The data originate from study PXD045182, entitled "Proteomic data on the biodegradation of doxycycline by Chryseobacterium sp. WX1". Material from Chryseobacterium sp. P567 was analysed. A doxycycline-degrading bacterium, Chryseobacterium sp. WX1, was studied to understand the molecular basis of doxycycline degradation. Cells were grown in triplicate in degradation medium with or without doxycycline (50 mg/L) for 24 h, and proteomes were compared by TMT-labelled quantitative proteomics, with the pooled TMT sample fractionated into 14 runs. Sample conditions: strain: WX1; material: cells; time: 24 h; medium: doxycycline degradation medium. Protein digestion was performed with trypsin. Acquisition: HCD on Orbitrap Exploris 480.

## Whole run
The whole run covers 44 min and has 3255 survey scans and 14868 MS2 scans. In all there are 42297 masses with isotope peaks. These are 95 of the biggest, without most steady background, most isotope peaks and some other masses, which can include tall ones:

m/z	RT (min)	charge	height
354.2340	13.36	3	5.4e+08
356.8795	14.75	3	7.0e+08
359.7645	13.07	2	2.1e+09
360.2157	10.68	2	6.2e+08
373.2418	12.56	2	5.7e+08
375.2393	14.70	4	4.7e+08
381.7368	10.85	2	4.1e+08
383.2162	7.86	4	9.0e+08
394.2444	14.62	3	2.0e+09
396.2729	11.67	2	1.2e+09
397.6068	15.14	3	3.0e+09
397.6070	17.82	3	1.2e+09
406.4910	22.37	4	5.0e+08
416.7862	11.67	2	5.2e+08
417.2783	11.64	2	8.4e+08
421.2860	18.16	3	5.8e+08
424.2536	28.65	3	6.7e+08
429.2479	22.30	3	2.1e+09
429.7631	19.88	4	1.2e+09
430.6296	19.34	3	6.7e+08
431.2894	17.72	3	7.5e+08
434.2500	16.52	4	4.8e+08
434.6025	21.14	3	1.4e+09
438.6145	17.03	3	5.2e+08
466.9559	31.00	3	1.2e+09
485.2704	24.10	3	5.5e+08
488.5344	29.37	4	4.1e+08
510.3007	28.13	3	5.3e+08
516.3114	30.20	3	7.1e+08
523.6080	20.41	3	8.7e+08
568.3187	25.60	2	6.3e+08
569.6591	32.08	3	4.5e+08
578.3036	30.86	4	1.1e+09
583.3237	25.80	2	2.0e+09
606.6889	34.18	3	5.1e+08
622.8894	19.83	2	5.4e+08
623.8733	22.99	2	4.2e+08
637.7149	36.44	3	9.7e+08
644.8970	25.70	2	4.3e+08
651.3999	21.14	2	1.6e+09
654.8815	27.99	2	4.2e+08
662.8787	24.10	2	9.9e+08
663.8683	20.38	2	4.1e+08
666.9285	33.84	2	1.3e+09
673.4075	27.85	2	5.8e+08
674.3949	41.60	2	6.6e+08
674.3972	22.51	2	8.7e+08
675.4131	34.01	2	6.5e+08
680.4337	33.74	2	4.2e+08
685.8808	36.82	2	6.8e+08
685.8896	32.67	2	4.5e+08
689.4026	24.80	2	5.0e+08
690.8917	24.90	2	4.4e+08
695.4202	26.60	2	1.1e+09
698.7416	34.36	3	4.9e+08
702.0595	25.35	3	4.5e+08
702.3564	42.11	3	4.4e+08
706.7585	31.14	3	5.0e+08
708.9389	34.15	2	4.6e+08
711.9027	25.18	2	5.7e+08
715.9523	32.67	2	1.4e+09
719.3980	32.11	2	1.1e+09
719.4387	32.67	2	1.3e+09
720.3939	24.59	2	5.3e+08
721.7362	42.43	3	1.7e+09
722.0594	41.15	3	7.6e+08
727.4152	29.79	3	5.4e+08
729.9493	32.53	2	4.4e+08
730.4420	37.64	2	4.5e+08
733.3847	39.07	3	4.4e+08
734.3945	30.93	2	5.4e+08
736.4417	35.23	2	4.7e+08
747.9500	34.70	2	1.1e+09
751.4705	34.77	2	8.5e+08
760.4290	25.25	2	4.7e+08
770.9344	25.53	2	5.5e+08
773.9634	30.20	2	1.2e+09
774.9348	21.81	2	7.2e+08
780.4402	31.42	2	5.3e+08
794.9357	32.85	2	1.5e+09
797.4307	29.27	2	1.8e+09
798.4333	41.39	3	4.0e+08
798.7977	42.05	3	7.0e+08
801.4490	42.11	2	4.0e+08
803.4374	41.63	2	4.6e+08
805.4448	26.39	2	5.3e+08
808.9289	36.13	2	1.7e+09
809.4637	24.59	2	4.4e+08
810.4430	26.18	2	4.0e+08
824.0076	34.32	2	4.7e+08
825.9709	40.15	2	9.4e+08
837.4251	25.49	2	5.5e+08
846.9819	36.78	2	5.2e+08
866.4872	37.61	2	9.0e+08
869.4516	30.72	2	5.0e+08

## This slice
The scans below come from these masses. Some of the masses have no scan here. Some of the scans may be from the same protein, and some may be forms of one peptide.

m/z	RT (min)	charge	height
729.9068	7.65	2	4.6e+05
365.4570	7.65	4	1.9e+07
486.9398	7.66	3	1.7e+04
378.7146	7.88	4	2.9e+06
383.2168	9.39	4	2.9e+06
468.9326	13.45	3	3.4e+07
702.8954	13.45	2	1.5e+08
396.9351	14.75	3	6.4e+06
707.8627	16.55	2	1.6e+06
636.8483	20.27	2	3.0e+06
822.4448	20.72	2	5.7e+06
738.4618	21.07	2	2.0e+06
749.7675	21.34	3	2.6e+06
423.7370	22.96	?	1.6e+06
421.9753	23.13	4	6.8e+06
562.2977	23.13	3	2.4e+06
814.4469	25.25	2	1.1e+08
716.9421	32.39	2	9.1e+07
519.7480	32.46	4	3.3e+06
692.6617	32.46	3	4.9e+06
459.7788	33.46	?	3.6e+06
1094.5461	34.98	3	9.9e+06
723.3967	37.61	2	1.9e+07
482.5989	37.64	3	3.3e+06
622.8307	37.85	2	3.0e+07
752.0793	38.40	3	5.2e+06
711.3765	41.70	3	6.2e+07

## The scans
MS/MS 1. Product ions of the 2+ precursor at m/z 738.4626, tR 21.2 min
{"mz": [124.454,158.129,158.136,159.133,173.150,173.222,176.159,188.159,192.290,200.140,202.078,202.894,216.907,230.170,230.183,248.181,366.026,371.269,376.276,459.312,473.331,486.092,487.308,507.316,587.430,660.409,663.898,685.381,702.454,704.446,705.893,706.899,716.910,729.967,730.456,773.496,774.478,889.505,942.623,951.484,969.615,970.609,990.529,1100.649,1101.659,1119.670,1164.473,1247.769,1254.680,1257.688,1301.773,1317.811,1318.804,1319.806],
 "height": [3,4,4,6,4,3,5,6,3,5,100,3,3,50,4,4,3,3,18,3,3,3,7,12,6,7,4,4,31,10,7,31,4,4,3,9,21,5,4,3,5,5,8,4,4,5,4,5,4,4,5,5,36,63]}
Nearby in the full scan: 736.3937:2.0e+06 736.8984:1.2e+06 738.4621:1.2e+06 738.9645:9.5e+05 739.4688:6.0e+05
Interpreted peaks: y1+ +K(+229.16) 376.276; y2+ +M 507.316; y5+ +APV 774.478; y6+ +D 889.505; b1+ +(+229.16)-K(+229.16) 587.430; b2+ +D 702.454; b3+ +A 773.496; b5+ +PV 969.615; b6+ +M 1100.649; tag ion 230.170; b5+ isotope 970.609; b6+ isotope 1101.659
Peptide: (+229.16)-K(+229.16)DAPVMK(+229.16) [moderate, 70%]; alternatively something else [very low, 30%]

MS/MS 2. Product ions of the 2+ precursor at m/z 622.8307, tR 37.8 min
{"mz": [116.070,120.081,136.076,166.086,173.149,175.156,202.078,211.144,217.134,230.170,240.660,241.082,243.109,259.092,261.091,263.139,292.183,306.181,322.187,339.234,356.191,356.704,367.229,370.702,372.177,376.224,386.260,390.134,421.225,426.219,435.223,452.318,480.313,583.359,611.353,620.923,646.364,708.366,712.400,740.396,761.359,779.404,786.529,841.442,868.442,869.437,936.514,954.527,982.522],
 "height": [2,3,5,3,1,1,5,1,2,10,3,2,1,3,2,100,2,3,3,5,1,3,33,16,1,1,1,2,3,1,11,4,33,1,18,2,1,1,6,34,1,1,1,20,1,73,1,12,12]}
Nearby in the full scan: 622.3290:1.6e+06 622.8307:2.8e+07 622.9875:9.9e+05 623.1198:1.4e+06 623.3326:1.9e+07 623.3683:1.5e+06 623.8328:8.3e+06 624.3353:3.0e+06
Interpreted peaks: y1+ +F 166.086; y2+ +P 263.139; y3+ +L 376.224; b1+ +(+229.16)-H 367.229; b2+ +I 480.313; b3+ +M 611.353; b4+ +E 740.396; b4++ 370.702; b5+ +E 869.437; b5++ 435.223; b6+ +L 982.522; b5-H2O++ 426.219; a1+ 339.234; a2+ 452.318; a3+ 583.359; a4+ 712.400; a5+ 841.442; a6+ 954.527; internal LP 211.144; internal EE-H2O 241.082; internal EE 259.092; internal ME 261.091; internal EEL 372.177; internal MEE 390.134; imm. F 120.081; tag ion 230.170
Peptide: (+229.16)-HIMEELPF [very high, 99%]

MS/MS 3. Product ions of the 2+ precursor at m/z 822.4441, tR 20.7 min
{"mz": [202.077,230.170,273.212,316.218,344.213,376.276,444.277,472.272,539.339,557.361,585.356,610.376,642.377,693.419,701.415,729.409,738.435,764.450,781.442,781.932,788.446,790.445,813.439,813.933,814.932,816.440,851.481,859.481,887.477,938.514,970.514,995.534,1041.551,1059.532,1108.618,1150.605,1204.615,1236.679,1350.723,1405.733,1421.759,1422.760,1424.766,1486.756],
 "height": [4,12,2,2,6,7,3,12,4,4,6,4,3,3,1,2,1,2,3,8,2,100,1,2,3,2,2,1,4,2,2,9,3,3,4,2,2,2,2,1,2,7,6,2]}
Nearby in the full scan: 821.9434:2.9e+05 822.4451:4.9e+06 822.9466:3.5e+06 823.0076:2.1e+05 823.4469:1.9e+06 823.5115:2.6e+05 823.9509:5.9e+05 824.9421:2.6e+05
Interpreted peaks: y1+ +K(+229.16) 376.276; y2+ +Y 539.339; y3+ +A 610.376; y8+ 1059.532; b1+ +(+229.16)-N 344.213; b2+ +Q 472.272; b3+ +I 585.356; b4+ +G 642.377; b5+ +S 729.409; b6+ +S 816.440; b7+ +A 887.477; y5-CH4SO+ 764.450; y6-CH4SO+ 851.481; y7-CH4SO+ 938.514; y8-CH4SO+ 995.534; y9-CH4SO+ 1108.618; y10-CH4SO+ 1236.679; b8-CH4SO+ 970.514; b9-CH4SO+ 1041.551; b10-CH4SO+ 1204.615; a1+ 316.218; a2+ 444.277; a3+ 557.361; a5+ 701.415; a6+ 788.446; a7+ 859.481; precursor-CH4SO++ 790.445; precursor-H2O++ 813.439; precursor-NH3++ 813.933; tag ion 230.170
Peptide: (+229.16)-NQIGSSAM(+15.99)AYK(+229.16) [very high, 99%]

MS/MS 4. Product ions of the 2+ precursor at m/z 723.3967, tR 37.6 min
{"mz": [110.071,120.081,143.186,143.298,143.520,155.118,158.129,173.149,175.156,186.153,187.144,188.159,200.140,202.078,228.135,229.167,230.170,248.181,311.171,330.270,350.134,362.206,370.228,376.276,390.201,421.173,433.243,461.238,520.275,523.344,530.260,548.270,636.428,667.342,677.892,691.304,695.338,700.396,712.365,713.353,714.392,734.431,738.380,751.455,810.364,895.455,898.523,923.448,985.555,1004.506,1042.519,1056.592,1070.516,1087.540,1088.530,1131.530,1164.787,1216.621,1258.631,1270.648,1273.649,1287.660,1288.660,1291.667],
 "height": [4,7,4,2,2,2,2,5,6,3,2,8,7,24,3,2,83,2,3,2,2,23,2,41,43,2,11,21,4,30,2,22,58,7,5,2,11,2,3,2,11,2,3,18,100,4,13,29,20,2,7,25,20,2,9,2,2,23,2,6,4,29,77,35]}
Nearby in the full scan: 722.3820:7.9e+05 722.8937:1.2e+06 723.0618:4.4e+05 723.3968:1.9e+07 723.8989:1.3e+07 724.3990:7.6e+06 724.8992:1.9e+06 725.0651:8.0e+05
Interpreted peaks: y1+ +K(+229.16) 376.276; y2+ +F 523.344; y3+ +L 636.428; y4+ +D 751.455; y5+ +F 898.523; y6+ +S 985.555; y7+ +A 1056.592; b1+ +(+229.16)-C(+57.02) 390.201; b2+ +A 461.238; b3+ +S 548.270; b4+ +F 695.338; b5+ +D 810.364; b6+ +L 923.448; b7+ +F 1070.516; y4-NH3+ 734.431; b3-H2O+ 530.260; a1+ 362.206; a2+ 433.243; a3+ 520.275; a4+ 667.342; a6+ 895.455; a7+ 1042.519; precursor-H2O++ 714.392; internal SFD 350.134; internal ASFD 421.173; imm. F 120.081; tag ion 230.170
Peptide: (+229.16)-C(+57.02)ASFDLFK(+229.16) [very high, 99%]

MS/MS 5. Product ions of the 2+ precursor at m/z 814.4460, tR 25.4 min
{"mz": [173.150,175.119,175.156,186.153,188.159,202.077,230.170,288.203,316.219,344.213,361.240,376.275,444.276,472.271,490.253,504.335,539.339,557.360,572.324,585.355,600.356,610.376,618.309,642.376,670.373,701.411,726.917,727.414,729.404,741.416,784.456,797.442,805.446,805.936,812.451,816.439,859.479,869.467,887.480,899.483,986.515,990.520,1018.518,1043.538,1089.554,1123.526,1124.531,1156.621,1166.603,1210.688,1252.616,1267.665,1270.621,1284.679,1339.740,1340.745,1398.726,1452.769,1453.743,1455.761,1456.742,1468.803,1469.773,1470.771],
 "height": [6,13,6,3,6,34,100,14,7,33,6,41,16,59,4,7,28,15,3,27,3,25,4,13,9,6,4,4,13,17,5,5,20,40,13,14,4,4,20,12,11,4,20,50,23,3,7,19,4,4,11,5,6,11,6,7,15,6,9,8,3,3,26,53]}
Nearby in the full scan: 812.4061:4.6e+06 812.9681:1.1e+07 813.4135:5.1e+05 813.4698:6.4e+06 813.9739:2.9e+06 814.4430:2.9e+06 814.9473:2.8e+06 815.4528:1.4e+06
Compared with scan 3, this peptide measures about 16.00 Da lighter. The peaks in common include scan 3's b3+, b4+, b5+, b6+, b7+, y1+, y2+ and y3+. Shifted by that mass: scan 3's y8+ to 1043.538.
Interpreted peaks: y1+ +K(+229.16) 376.275; y2+ +Y 539.339; y3+ +A 610.376; y4+ +M 741.416; y5+ +A 812.451; y6+ +S 899.483; y7+ +S 986.515; y8+ +G 1043.538; y9+ +I 1156.621; y10+ +Q 1284.679; b1+ +(+229.16)-N 344.213; b2+ +Q 472.271; b3+ +I 585.355; b4+ +G 642.376; b5+ +S 729.404; b6+ +S 816.439; b7+ +A 887.480; b8+ +M 1018.518; b9+ +A 1089.554; b10+ +Y 1252.616; b7-H2O+ 869.467; a1+ 316.219; a2+ 444.276; a3+ 557.360; a5+ 701.411; a7+ 859.479; a8+ 990.520; precursor-H2O++ 805.446; precursor-NH3++ 805.936; tag ion 230.170
Peptide: (+229.16)-NQIGSSAMAYK(+229.16) [very high, 99%]

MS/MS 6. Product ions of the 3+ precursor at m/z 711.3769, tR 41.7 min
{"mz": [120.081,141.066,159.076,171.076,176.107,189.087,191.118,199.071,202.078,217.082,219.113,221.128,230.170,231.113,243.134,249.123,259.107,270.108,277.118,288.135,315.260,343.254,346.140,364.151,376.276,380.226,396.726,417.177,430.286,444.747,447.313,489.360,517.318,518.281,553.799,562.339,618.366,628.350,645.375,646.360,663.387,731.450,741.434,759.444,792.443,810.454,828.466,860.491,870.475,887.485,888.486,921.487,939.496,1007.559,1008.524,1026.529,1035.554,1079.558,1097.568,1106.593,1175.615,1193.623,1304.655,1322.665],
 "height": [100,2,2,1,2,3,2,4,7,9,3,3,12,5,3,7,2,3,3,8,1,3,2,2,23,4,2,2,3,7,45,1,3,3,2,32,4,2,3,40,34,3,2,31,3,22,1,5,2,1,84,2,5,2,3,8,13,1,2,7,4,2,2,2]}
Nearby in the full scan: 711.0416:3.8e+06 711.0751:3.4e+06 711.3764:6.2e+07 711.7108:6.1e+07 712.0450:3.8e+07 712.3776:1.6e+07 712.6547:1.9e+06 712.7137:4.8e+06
Interpreted peaks: y1+ +K(+229.16) 376.276; y2+ +A 447.313; y3+ +D 562.339; y4+ +T 663.387; y5+ +F 810.454; y6+ +E 939.496; y7+ +S 1026.529; y8+ +A 1097.568; b1+ +(+229.16)-L 343.254; b2+ +S 430.286; b3+ +S 517.318; b4+ +E 646.360; b5+ +I 759.444; b6+ +E 888.486; b7+ +F 1035.554; b8+ +A 1106.593; b9+ +S 1193.623; b10+ +E 1322.665; y4-H2O+ 645.375; y5-H2O+ 792.443; y5-H2O++ 396.726; y6-H2O+ 921.487; y7-H2O+ 1008.524; y8-H2O+ 1079.558; b4-H2O+ 628.350; b5-H2O+ 741.434; b6-H2O+ 870.475; b9-H2O+ 1175.615; b10-H2O+ 1304.655; a1+ 315.260; a4+ 618.366; a5+ 731.450; a6+ 860.491; a7+ 1007.559; internal AS-H2O 141.066; internal AS 159.076; internal SE-CO 189.087; internal FA-CO 191.118; internal SE-H2O 199.071; internal SE 217.082; internal FA 219.113; internal FT-CO 221.128; internal FT-H2O 231.113; internal EI 243.134; internal FT 249.123; internal EF-H2O 259.107; internal EF 277.118; internal SEF-H2O 346.140; internal SEF 364.151; imm. F 120.081; tag ion 230.170
Peptide: (+229.16)-LSSEIEFASEFTDAK(+229.16) [very high, 99%]

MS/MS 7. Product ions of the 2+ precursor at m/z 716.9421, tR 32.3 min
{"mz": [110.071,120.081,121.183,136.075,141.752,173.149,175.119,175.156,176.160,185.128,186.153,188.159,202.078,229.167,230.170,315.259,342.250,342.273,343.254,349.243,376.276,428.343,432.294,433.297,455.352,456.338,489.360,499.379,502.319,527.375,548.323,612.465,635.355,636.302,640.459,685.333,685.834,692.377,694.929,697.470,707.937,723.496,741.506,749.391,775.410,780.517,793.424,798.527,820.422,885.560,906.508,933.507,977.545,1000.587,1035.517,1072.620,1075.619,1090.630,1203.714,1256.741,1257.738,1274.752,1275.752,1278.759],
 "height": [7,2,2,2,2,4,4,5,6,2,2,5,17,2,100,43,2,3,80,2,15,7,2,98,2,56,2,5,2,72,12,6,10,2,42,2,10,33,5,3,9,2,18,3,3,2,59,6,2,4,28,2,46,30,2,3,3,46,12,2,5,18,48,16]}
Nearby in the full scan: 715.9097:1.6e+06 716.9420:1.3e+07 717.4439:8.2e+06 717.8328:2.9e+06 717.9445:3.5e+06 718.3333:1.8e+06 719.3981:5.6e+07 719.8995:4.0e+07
Interpreted peaks: y1+ +K(+229.16) 376.276; y2+ +G 433.297; y3+ +N(+0.98) 548.323; y4+ +S 635.355; y5+ +G 692.377; y6+ +T 793.424; y7+ +I 906.508; y8+ +A 977.545; y9+ +I 1090.630; b1+ +(+229.16)-I 343.254; b2+ +I 456.338; b3+ +A 527.375; b4+ +I 640.459; b5+ +T 741.506; b6+ +G 798.527; b7+ +S 885.560; b8+ +N(+0.98) 1000.587; y6-H2O+ 775.410; y9-H2O+ 1072.620; b5-H2O+ 723.496; b6-H2O+ 780.517; a1+ 315.259; a2+ 428.343; a3+ 499.379; a4+ 612.465; precursor-H2O++ 707.937; internal IA 185.128; tag ion 230.170
Peptide: (+229.16)-IIAITGSN(+0.98)GK(+229.16) [very high, 99%]

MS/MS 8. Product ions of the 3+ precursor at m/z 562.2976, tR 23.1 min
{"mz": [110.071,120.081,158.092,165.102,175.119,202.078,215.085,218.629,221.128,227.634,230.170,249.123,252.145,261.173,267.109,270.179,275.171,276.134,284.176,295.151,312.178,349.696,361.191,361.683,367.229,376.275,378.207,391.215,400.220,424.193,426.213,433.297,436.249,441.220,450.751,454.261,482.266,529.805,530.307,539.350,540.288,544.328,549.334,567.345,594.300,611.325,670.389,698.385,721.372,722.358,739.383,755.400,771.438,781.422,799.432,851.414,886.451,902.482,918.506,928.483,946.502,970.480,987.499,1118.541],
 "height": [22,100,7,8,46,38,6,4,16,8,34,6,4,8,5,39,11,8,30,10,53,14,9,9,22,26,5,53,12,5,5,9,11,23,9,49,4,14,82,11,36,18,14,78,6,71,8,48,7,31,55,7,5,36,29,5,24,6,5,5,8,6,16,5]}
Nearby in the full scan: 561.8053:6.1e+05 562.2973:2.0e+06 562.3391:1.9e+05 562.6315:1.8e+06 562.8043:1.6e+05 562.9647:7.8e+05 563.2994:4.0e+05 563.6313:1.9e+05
Interpreted peaks: y1+ +R 175.119; y2+ +H 312.178; y3+ +E 441.220; y4+ +V 540.288; y5+ +A 611.325; y6+ +Q 739.383; y7+ +F 886.451; y8+ +T 987.499; y9+ +M 1118.541; b1+ +(+229.16)-H 367.229; b2+ +S 454.261; b2++ 227.634; b3+ +L 567.345; b3++ 284.176; b4+ +M 698.385; b4++ 349.696; b5+ +T 799.432; b5++ 400.220; b6+ +F 946.502; y1-NH3+ 158.092; y2-NH3+ 295.151; y3-NH3+ 424.193; y5-NH3+ 594.300; y6-H2O+ 721.372; y6-NH3+ 722.358; y6-H2O++ 361.191; y6-NH3++ 361.683; y8-NH3+ 970.480; b2-H2O+ 436.249; b2-H2O++ 218.629; b3-H2O+ 549.334; b3-H2O++ 275.171; b5-H2O+ 781.422; b5-H2O++ 391.215; b6-H2O+ 928.483; a3+ 539.350; a4+ 670.389; a5+ 771.438; a6+ 918.506; internal TF-CO 221.128; internal TF 249.123; internal EH 267.109; internal FQ 276.134; imm. H 110.071; imm. F 120.081; tag ion 230.170
Peptide: (+229.16)-HSLMTFQAVEHR [very high, 99%]

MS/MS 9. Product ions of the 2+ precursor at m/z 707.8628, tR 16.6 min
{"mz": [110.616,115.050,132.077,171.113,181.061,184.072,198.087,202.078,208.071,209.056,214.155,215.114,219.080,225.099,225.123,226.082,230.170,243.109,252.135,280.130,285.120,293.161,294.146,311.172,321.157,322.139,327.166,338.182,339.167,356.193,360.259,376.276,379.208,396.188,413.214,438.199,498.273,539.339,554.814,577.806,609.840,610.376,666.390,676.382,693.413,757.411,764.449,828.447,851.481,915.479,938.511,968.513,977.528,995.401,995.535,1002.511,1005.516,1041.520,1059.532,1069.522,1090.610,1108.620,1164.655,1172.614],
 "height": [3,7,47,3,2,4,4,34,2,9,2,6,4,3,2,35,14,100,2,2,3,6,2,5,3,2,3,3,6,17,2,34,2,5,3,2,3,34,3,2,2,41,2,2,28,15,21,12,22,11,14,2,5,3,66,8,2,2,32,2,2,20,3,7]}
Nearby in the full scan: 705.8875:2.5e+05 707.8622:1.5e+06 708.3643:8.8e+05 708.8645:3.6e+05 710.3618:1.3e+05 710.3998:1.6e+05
Against scan 3, the neutral mass is about 229.16 Da lighter. Recurring here: scan 3's y1+, y2+, y3+ and y8+. Moved by the same mass: scan 3's b2+ to 243.109, b3+ to 356.193, b4+ to 413.214.
Interpreted peaks: y1+ +K(+229.16) 376.276; y2+ +Y 539.339; y3+ +A 610.376; y4+ +M(+15.99) 757.411; y5+ +A 828.447; y6+ +S 915.479; y7+ +S 1002.511; y8+ +G 1059.532; y9+ +I 1172.614; b2+ +NQ 243.109; b3+ +I 356.193; b4+ +G 413.214; y4-CH4SO+ 693.413; y5-CH4SO+ 764.449; y6-CH4SO+ 851.481; y7-CH4SO+ 938.511; y8-CH4SO+ 995.535; y8-H2O+ 1041.520; y9-CH4SO+ 1108.620; y9-H2O++ 577.806; b2-H2O+ 225.099; b2-NH3+ 226.082; b3-H2O+ 338.182; b3-NH3+ 339.167; b4-NH3+ 396.188; a2+ 215.114; internal IG 171.113; internal AM(+15.99) 219.080; tag ion 230.170
Peptide: NQIGSSAM(+15.99)AYK(+229.16) [very high, 99%]

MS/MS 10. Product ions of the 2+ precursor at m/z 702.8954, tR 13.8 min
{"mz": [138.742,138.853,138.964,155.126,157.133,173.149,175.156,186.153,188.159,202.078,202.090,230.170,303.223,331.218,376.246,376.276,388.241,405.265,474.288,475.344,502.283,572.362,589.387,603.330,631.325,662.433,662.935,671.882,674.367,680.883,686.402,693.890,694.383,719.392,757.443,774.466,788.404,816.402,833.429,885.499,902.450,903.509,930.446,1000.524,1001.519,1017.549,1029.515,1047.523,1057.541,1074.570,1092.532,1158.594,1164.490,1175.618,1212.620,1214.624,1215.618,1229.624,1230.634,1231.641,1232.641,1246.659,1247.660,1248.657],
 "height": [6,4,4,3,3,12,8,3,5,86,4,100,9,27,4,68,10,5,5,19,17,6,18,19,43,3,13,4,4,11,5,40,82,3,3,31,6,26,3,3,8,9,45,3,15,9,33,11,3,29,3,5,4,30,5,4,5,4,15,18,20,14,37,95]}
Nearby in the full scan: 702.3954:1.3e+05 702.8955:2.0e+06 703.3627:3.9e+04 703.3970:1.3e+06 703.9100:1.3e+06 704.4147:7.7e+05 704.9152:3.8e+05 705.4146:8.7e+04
Interpreted peaks: y1+ +K(+229.16) 376.276; y2+ +V 475.344; y3+ +N 589.387; y5+ +AN 774.466; y6+ +E 903.509; y7+ +N 1017.549; y8+ +G 1074.570; b1+ +(+229.16)-T 331.218; b2+ +G 388.241; b3+ +N 502.283; b4+ +E 631.325; b6+ +AN 816.402; b7+ +N 930.446; b8+ +V 1029.515; y3-NH3+ 572.362; y4-NH3+ 686.402; y5-NH3+ 757.443; y6-H2O+ 885.499; y7-NH3+ 1000.524; y8-NH3+ 1057.541; a1+ 303.223; a3+ 474.288; a4+ 603.330; a6+ 788.404; a7+ 902.450; a8+ 1001.519; precursor-H2O++ 693.890; precursor-NH3++ 694.383; tag ion 230.170
Peptide: (+229.16)-TGNEANNVK(+229.16) [very high, 99%]

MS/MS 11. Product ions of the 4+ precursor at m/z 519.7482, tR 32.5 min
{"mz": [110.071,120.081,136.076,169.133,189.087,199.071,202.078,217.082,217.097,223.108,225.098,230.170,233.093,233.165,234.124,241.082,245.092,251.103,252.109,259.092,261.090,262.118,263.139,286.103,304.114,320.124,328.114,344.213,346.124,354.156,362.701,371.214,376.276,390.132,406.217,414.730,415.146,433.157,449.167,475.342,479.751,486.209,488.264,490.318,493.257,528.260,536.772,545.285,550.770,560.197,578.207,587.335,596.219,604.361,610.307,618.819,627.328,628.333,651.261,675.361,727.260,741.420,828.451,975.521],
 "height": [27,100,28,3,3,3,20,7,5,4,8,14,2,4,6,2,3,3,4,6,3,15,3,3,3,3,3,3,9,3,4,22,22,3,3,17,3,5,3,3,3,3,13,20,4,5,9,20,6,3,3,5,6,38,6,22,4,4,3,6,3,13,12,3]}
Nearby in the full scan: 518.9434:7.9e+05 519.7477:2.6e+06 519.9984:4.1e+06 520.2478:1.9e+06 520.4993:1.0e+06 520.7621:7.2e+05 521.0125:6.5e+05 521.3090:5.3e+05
Interpreted peaks: y1+ +K(+229.16) 376.276; y2+ +N 490.318; y3+ +N 604.361; y4+ +H 741.420; y4++ 371.214; y5+ +S 828.451; y5++ 414.730; y6+ +F 975.521; y6++ 488.264; y7++ +N 545.285; y8++ +F 618.819; y9++ +L 675.361; b2+ +YS 251.103; b5+ +SEE 596.219; b6+ +M 727.260; y3-NH3+ 587.335; y4-NH3++ 362.701; y5-NH3++ 406.217; y6-NH3++ 479.751; y7-NH3++ 536.772; y8-NH3++ 610.307; b2-H2O+ 233.093; b3-H2O+ 320.124; b4-H2O+ 449.167; b5-H2O+ 578.207; a2+ 223.108; internal SE-CO 189.087; internal SE-H2O 199.071; internal SE 217.082; internal SH 225.098; internal FN-CO 234.124; internal EE-H2O 241.082; internal HN 252.109; internal EE 259.092; internal EM 261.090; internal FN 262.118; internal SSE-H2O 286.103; internal SSE 304.114; internal SEE-H2O 328.114; internal SEE 346.124; internal EEM 390.132; internal SSEE 433.157; internal NFSH 486.209; imm. H 110.071; imm. F 120.081; imm. Y 136.076; tag ion 230.170
Peptide: YSSEEMLFNFSHNNK(+229.16) [very high, 99%]

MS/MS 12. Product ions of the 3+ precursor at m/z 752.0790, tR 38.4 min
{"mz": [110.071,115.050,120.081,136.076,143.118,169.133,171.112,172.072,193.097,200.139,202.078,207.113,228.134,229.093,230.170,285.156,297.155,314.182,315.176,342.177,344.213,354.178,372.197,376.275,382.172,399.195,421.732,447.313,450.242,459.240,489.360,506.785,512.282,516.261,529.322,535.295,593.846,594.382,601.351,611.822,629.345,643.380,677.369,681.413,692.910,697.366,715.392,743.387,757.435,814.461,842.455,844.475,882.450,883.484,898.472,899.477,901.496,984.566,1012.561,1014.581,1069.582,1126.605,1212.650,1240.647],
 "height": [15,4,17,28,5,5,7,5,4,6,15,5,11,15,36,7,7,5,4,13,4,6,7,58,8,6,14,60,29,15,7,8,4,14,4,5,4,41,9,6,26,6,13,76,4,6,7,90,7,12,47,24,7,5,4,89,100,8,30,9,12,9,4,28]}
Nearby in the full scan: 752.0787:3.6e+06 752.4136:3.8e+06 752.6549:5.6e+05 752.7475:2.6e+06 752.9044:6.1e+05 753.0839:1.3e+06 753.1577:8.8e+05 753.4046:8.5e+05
Interpreted peaks: y1+ +K(+229.16) 376.275; y2+ +A 447.313; y3+ +F 594.382; y4+ +S 681.413; y5+ +Y 844.475; y6+ +G 901.496; y7+ +I 1014.581; b1+ +(+229.16)-N 344.213; b2+ +D 459.240; b3+ +G 516.261; b4+ +L 629.345; b5+ +N 743.387; b6+ +V 842.455; b7+ +G 899.477; b8+ +L 1012.561; b9+ +G 1069.582; b10+ +G 1126.605; b11+ +N 1240.647; y6-H2O+ 883.484; b7-NH3+ 882.450; a4+ 601.351; a5+ 715.392; a6+ 814.461; a8+ 984.566; a11+ 1212.650; internal GG 115.050; internal GL-CO 143.118; internal GL 171.112; internal GN 172.072; internal LN-CO 200.139; internal LN 228.134; internal GGN 229.093; internal GLN 285.156; internal LGGN 342.177; imm. F 120.081; imm. Y 136.076; tag ion 230.170
Peptide: (+229.16)-NDGLNVGLGGNIGYSFAK(+229.16) [very high, 99%]

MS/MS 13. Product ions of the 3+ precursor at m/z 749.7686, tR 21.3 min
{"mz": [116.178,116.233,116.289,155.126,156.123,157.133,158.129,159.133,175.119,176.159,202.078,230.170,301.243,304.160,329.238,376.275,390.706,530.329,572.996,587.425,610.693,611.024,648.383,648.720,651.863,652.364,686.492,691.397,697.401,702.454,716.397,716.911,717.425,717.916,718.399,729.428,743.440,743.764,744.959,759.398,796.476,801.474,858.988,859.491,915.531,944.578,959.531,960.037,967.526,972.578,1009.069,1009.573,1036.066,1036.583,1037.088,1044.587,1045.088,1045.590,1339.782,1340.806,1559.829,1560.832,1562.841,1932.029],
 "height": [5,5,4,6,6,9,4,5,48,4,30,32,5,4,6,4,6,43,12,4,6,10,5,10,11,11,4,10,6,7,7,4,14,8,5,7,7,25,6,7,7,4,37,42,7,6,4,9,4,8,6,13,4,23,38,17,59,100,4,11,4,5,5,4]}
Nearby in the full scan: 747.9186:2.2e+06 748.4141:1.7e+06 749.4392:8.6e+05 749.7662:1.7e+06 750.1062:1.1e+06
Interpreted peaks: y1+ +R 175.119; y2+ +E 304.160; y4+ +LI 530.329; y6+ +ND 759.398; y9++ +GK(+229.16)E 651.863; y12++ +K(+229.16)EE 959.531; b1+ +(+229.16)-V 329.238; b2+ +K(+229.16) 686.492; b4+ +EE 944.578; b8++ 801.474; b9++ +D 858.988; b10++ +L 915.531; b12++ +IE 1036.583; a1+ 301.243; precursor-H2O+++ 743.440; precursor-NH3+++ 743.764; tag ion 230.170; y9++ isotope 652.364; b9++ isotope 859.491; y12++ isotope 960.037; b12++ isotope 1037.088
Peptide: (+229.16)-VK(+229.16)EEGK(+229.16)ENDLIER with an M+1 precursor [very high, 99%]

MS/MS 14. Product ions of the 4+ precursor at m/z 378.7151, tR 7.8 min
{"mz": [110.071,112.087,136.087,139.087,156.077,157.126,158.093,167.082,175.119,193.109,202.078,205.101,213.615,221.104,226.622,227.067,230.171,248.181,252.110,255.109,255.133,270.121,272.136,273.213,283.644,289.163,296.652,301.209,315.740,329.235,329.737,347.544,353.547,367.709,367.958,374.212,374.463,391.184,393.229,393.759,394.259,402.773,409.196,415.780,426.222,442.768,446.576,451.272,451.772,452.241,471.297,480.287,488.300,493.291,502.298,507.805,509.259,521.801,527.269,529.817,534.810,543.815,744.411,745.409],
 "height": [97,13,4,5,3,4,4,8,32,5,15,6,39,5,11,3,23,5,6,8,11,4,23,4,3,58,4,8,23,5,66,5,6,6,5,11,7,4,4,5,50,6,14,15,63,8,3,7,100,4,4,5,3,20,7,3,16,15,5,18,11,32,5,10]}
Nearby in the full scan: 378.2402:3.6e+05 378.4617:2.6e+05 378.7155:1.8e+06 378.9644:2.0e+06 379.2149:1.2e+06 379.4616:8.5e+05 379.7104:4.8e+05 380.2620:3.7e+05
Interpreted peaks: y1+ +R 175.119; y2+ +N 289.163; y3+ +H 426.222; y3++ 213.615; y4+ +T(-18.01) 509.259; y4++ 255.133; b1+ +(+229.16)-A 301.209; b2++ +K(+229.16) 329.737; b3++ +E 394.259; b4++ +D 451.772; b5++ +T 502.298; b6++ +T(-18.01) 543.815; b8+++ +HN 446.576; y1-NH3+ 158.093; y2-NH3+ 272.136; y3-NH3+ 409.196; y3-NH3++ 205.101; y5-H2O++ 296.652; b4-H2O++ 442.768; b5-H2O++ 493.291; b6-H2O++ 534.810; a1+ 273.213; precursor-H2O++++ 374.212; internal T(-18.01)H-CO 193.109; internal T(-18.01)H 221.104; internal HN 252.110; imm. H 110.071; imm. R-NH3 112.087; tag ion 230.171; precursor-H2O++++ isotope 374.463
Peptide: (+229.16)-AK(+229.16)EDTT(-18.01)HNR [moderate, 70%]; alternatively (+229.16)-AK(+229.16)EDT(-18.01)THNR [very low, 15%]; alternatively something else [very low, 15%]
The doubt is over which residue is modified.

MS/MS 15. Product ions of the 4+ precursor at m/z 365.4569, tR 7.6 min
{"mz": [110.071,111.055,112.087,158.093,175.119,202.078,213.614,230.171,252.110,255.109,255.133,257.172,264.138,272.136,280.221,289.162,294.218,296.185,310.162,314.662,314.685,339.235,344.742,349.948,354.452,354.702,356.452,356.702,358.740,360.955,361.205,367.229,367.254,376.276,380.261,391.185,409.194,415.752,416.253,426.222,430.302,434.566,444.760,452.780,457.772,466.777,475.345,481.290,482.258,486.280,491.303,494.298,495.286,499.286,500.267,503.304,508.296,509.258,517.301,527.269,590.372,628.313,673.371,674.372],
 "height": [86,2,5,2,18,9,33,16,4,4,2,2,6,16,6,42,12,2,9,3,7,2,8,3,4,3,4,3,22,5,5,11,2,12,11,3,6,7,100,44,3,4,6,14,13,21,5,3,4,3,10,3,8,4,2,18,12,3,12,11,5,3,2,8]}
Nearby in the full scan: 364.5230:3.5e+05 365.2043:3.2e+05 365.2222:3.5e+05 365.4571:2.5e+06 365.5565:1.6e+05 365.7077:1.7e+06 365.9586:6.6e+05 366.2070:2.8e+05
Interpreted peaks: y1+ +R 175.119; y2+ +N 289.162; y3+ +H 426.222; y3++ 213.614; y4+ +T 527.269; y4++ 264.138; y5+ +T 628.313; y5++ 314.662; b1++ +(+229.16)-K(+229.16) 294.218; b2++ +E 358.740; b3++ +D 416.253; b4++ +T 466.777; b5++ +T 517.301; y1-NH3+ 158.093; y2-NH3+ 272.136; y3-NH3+ 409.194; y4-H2O+ 509.258; y4-H2O++ 255.133; b4-H2O++ 457.772; b5-H2O++ 508.296; precursor-H2O++++ 360.955; precursor-NH3++++ 361.205; internal HN 252.110; imm. H 110.071; imm. R-NH3 112.087; tag ion 230.171
Peptide: (+229.16)-K(+229.16)EDTTHNR [very high, 99%]

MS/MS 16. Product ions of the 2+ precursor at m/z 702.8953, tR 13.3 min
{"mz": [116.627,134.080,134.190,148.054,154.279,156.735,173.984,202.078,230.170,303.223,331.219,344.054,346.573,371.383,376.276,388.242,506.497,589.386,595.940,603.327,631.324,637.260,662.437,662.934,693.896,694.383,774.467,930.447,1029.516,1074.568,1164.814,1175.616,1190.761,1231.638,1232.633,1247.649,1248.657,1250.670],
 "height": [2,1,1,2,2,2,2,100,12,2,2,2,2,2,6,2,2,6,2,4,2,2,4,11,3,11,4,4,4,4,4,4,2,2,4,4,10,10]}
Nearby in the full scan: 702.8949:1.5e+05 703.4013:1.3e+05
The same precursor as scan 10. The peaks in common include that scan's b2+, b4+, b7+, b8+, y1+, y3+, y5+ and y8+.
Interpreted peaks: y1+ +K(+229.16) 376.276; y3+ +NV 589.386; y5+ +AN 774.467; y8+ +GNE 1074.568; b1+ +(+229.16)-T 331.219; b2+ +G 388.242; b4+ +NE 631.324; b7+ +ANN 930.447; b8+ +V 1029.516; a1+ 303.223; a4+ 603.327; precursor-H2O++ 693.896; precursor-NH3++ 694.383; tag ion 230.170
Peptide: (+229.16)-TGNEANNVK(+229.16) [very high, 98%]

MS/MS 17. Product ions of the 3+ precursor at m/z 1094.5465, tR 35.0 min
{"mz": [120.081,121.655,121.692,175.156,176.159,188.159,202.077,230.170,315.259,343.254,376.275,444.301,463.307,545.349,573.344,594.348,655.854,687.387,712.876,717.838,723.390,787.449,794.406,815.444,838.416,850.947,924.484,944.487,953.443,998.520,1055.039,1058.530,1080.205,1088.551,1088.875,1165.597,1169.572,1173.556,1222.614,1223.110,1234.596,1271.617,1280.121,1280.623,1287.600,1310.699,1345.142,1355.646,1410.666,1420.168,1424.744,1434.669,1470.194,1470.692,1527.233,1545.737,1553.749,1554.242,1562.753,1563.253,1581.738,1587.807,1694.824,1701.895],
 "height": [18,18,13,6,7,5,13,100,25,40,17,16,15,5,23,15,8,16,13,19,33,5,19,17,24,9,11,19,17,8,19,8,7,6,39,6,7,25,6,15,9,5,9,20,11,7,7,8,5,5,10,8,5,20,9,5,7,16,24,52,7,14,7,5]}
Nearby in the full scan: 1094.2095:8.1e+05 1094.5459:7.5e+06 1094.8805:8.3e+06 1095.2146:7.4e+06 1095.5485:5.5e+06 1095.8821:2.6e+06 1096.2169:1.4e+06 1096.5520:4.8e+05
Interpreted peaks: y1+ +K(+229.16) 376.275; y2+ +S 463.307; y3+ +M 594.348; y4+ +E 723.390; y5+ +D 838.416; y6+ +D 953.443; y7+ +K(+229.16) 1310.699; y7++ 655.854; y8+ +N 1424.744; y8++ 712.876; y9+ +Y 1587.807; y9++ 794.406; y10++ +I 850.947; y11++ +F 924.484; y13++ +NF 1055.039; y15++ +ND 1169.572; y20++ 1470.194; b1+ +(+229.16)-I 343.254; b2+ +T 444.301; b3+ +E 573.344; b4+ +N 687.387; b5+ +Q 815.444; b6+ +E 944.487; b7+ +N 1058.530; b8+ +D 1173.556; b9+ +N 1287.600; b10+ +F 1434.669; b11+ +F 1581.738; b12+ +I 1694.824; b16++ 1222.614; b17++ +D 1280.121; y19-H2O++ 1410.666; b17-NH3++ 1271.617; a1+ 315.259; a3+ 545.349; a5+ 787.449; a11+ 1553.749; precursor-H2O+++ 1088.551; precursor-NH3+++ 1088.875; imm. F 120.081; tag ion 230.170; b16++ isotope 1223.110; b17++ isotope 1280.623
Peptide: (+229.16)-ITENQENDNFFIYNK(+229.16)DDEMSK(+229.16) [very high, 99%]

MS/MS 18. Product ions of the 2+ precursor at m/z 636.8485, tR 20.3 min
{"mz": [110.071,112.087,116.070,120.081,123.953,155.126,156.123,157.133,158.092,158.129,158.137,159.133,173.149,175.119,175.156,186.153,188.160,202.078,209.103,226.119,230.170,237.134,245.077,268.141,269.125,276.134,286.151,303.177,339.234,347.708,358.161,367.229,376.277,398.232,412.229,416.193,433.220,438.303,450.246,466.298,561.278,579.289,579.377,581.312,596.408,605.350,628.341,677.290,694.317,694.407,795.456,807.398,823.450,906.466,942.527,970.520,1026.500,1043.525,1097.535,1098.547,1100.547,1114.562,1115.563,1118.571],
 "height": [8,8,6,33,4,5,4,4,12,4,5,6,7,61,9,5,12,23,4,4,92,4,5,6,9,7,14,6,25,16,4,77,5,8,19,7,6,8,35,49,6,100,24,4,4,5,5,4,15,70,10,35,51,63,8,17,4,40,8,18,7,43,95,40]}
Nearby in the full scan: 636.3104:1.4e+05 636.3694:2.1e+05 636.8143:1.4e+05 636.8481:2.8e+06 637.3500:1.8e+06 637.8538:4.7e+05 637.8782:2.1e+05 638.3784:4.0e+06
Interpreted peaks: y1+ +R 175.119; y2+ +Q 303.177; y3+ +F 450.246; y4+ +E 579.289; y5+ +D 694.317; y6+ +I 807.398; y7+ +V 906.466; b1+ +(+229.16)-H 367.229; b2+ +V 466.298; b3+ +I 579.377; b4+ +D 694.407; b4++ 347.708; b5+ +E 823.450; b5++ 412.229; b6+ +F 970.520; y1-NH3+ 158.092; y2-NH3+ 286.151; y3-NH3+ 433.220; y4-H2O+ 561.278; y5-NH3+ 677.290; a1+ 339.234; a2+ 438.303; a5+ 795.456; a6+ 942.527; precursor-NH3++ 628.341; internal DE 245.077; internal FQ 276.134; internal IDE 358.161; imm. H 110.071; imm. R-NH3 112.087; imm. F 120.081; tag ion 230.170
Peptide: (+229.16)-HVIDEFQR [very high, 99%]

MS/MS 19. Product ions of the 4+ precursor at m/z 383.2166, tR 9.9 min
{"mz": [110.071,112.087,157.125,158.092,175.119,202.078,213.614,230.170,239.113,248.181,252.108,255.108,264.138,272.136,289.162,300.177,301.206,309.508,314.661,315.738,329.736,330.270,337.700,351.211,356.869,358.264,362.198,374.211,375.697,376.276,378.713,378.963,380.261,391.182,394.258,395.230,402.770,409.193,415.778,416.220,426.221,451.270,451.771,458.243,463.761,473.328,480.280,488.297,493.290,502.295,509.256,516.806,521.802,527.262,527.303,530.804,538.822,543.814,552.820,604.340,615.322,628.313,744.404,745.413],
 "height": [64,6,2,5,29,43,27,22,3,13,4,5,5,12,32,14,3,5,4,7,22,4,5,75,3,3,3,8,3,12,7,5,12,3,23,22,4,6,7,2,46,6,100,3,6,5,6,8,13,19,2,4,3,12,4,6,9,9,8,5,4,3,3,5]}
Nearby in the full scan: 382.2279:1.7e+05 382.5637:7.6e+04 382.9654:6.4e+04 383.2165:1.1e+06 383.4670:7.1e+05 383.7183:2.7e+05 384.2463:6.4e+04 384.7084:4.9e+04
Relative to scan 15, this peptide measures about 71.04 Da heavier. Shared peaks include scan 15's y1+, y2+, y3+, y3++, y4++, y5+ and y5++. Shifted by that mass, divided by the ion's charge: scan 15's b1++ to 329.736 (b2++ here), b2++ to 394.258 (b3++ here), b3++ to 451.771 (b4++ here), b4++ to 502.295 (b5++ here), b5++ to 552.820 (b6++ here).
Interpreted peaks: y1+ +R 175.119; y2+ +N 289.162; y3+ +H 426.221; y3++ 213.614; y4++ +T 264.138; y5+ +T 628.313; y5++ 314.661; y8++ +K(+229.16)ED 615.322; b1+ +(+229.16)-A 301.206; b2++ +K(+229.16) 329.736; b3++ +E 394.258; b4++ +D 451.771; b5++ +T 502.295; b6++ +T 552.820; y1-NH3+ 158.092; y2-NH3+ 272.136; y3-NH3+ 409.193; y4-H2O+ 509.256; b5-H2O++ 493.290; b6-H2O++ 543.814; precursor-H2O++++ 378.713; precursor-NH3++++ 378.963; internal TH 239.113; internal HN 252.108; imm. H 110.071; imm. R-NH3 112.087; tag ion 230.170
Peptide: (+229.16)-AK(+229.16)EDTTHNR [very high, 99%]

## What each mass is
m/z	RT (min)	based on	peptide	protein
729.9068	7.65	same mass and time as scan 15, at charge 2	(+229.16)-K(+229.16)EDTTHNR	rplQ
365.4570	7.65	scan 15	(+229.16)-K(+229.16)EDTTHNR	rplQ
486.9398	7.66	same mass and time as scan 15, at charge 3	(+229.16)-K(+229.16)EDTTHNR	rplQ
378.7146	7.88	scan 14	(+229.16)-AK(+229.16)EDTT(-18.01)HNR (site uncertain)	rplQ
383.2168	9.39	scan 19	(+229.16)-AK(+229.16)EDTTHNR	rplQ
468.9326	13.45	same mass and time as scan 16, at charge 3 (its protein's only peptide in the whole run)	(+229.16)-TGNEANNVK(+229.16)	DUF937 domain-containing protein (A0A411DLC9) (rests on one peptide)
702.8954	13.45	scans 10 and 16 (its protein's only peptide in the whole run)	(+229.16)-TGNEANNVK(+229.16)	DUF937 domain-containing protein (A0A411DLC9) (rests on one peptide)
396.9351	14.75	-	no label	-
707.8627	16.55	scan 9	NQIGSSAM(+15.99)AYK(+229.16)	Adenylosuccinate lyase (A0A411DIM8)
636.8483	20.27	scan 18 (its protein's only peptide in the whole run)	(+229.16)-HVIDEFQR	mutL (rests on one peptide)
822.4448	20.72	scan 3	(+229.16)-NQIGSSAM(+15.99)AYK(+229.16)	Adenylosuccinate lyase (A0A411DIM8)
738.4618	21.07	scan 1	(+229.16)-K(+229.16)DAPVMK(+229.16) (uncertain)	argS, if the peptide is right
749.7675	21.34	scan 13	(+229.16)-VK(+229.16)EEGK(+229.16)ENDLIER with an M+1 precursor	Adenylosuccinate lyase (A0A411DIM8)
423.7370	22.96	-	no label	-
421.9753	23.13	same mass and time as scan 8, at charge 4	(+229.16)-HSLMTFQAVEHR	murD
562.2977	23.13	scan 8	(+229.16)-HSLMTFQAVEHR	murD
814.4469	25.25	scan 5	(+229.16)-NQIGSSAMAYK(+229.16)	Adenylosuccinate lyase (A0A411DIM8)
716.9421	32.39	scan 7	(+229.16)-IIAITGSN(+0.98)GK(+229.16)	murD
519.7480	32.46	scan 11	YSSEEMLFNFSHNNK(+229.16)	Adenylosuccinate lyase (A0A411DIM8)
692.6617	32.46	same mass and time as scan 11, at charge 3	YSSEEMLFNFSHNNK(+229.16)	Adenylosuccinate lyase (A0A411DIM8)
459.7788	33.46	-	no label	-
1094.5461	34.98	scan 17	(+229.16)-ITENQENDNFFIYNK(+229.16)DDEMSK(+229.16)	murD
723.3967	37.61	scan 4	(+229.16)-C(+57.02)ASFDLFK(+229.16)	murD
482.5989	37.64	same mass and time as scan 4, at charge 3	(+229.16)-C(+57.02)ASFDLFK(+229.16)	murD
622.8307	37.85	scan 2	(+229.16)-HIMEELPF	Adenylosuccinate lyase (A0A411DIM8)
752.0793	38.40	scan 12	(+229.16)-NDGLNVGLGGNIGYSFAK(+229.16)	murD
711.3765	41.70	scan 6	(+229.16)-LSSEIEFASEFTDAK(+229.16)	murD

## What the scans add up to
- Scans 2, 3, 5, 9, 11 and 13: 4 peptides of Adenylosuccinate lyase (EU348_03110, A0A411DIM8, Chryseobacterium indologenes). These scans cover residues 12-26, 276-286, 363-370 and 405-417 of its 475 residues.
- Scans 4, 6, 7, 8, 12 and 17: 6 peptides of UDP-N-acetylmuramoylalanine--D-glutamate ligase (murD, A0A411DSA5, Chryseobacterium indologenes). These scans cover residues 88-112, 125-142, 199-219, 296-307 and 419-426 of its 445 residues.
- Scans 14, 15 and 19: 2 peptides of Large ribosomal subunit protein bL17 (rplQ, A0A0N0ZUD8, Chryseobacterium indologenes). These scans cover residues 55-63 of its 175 residues.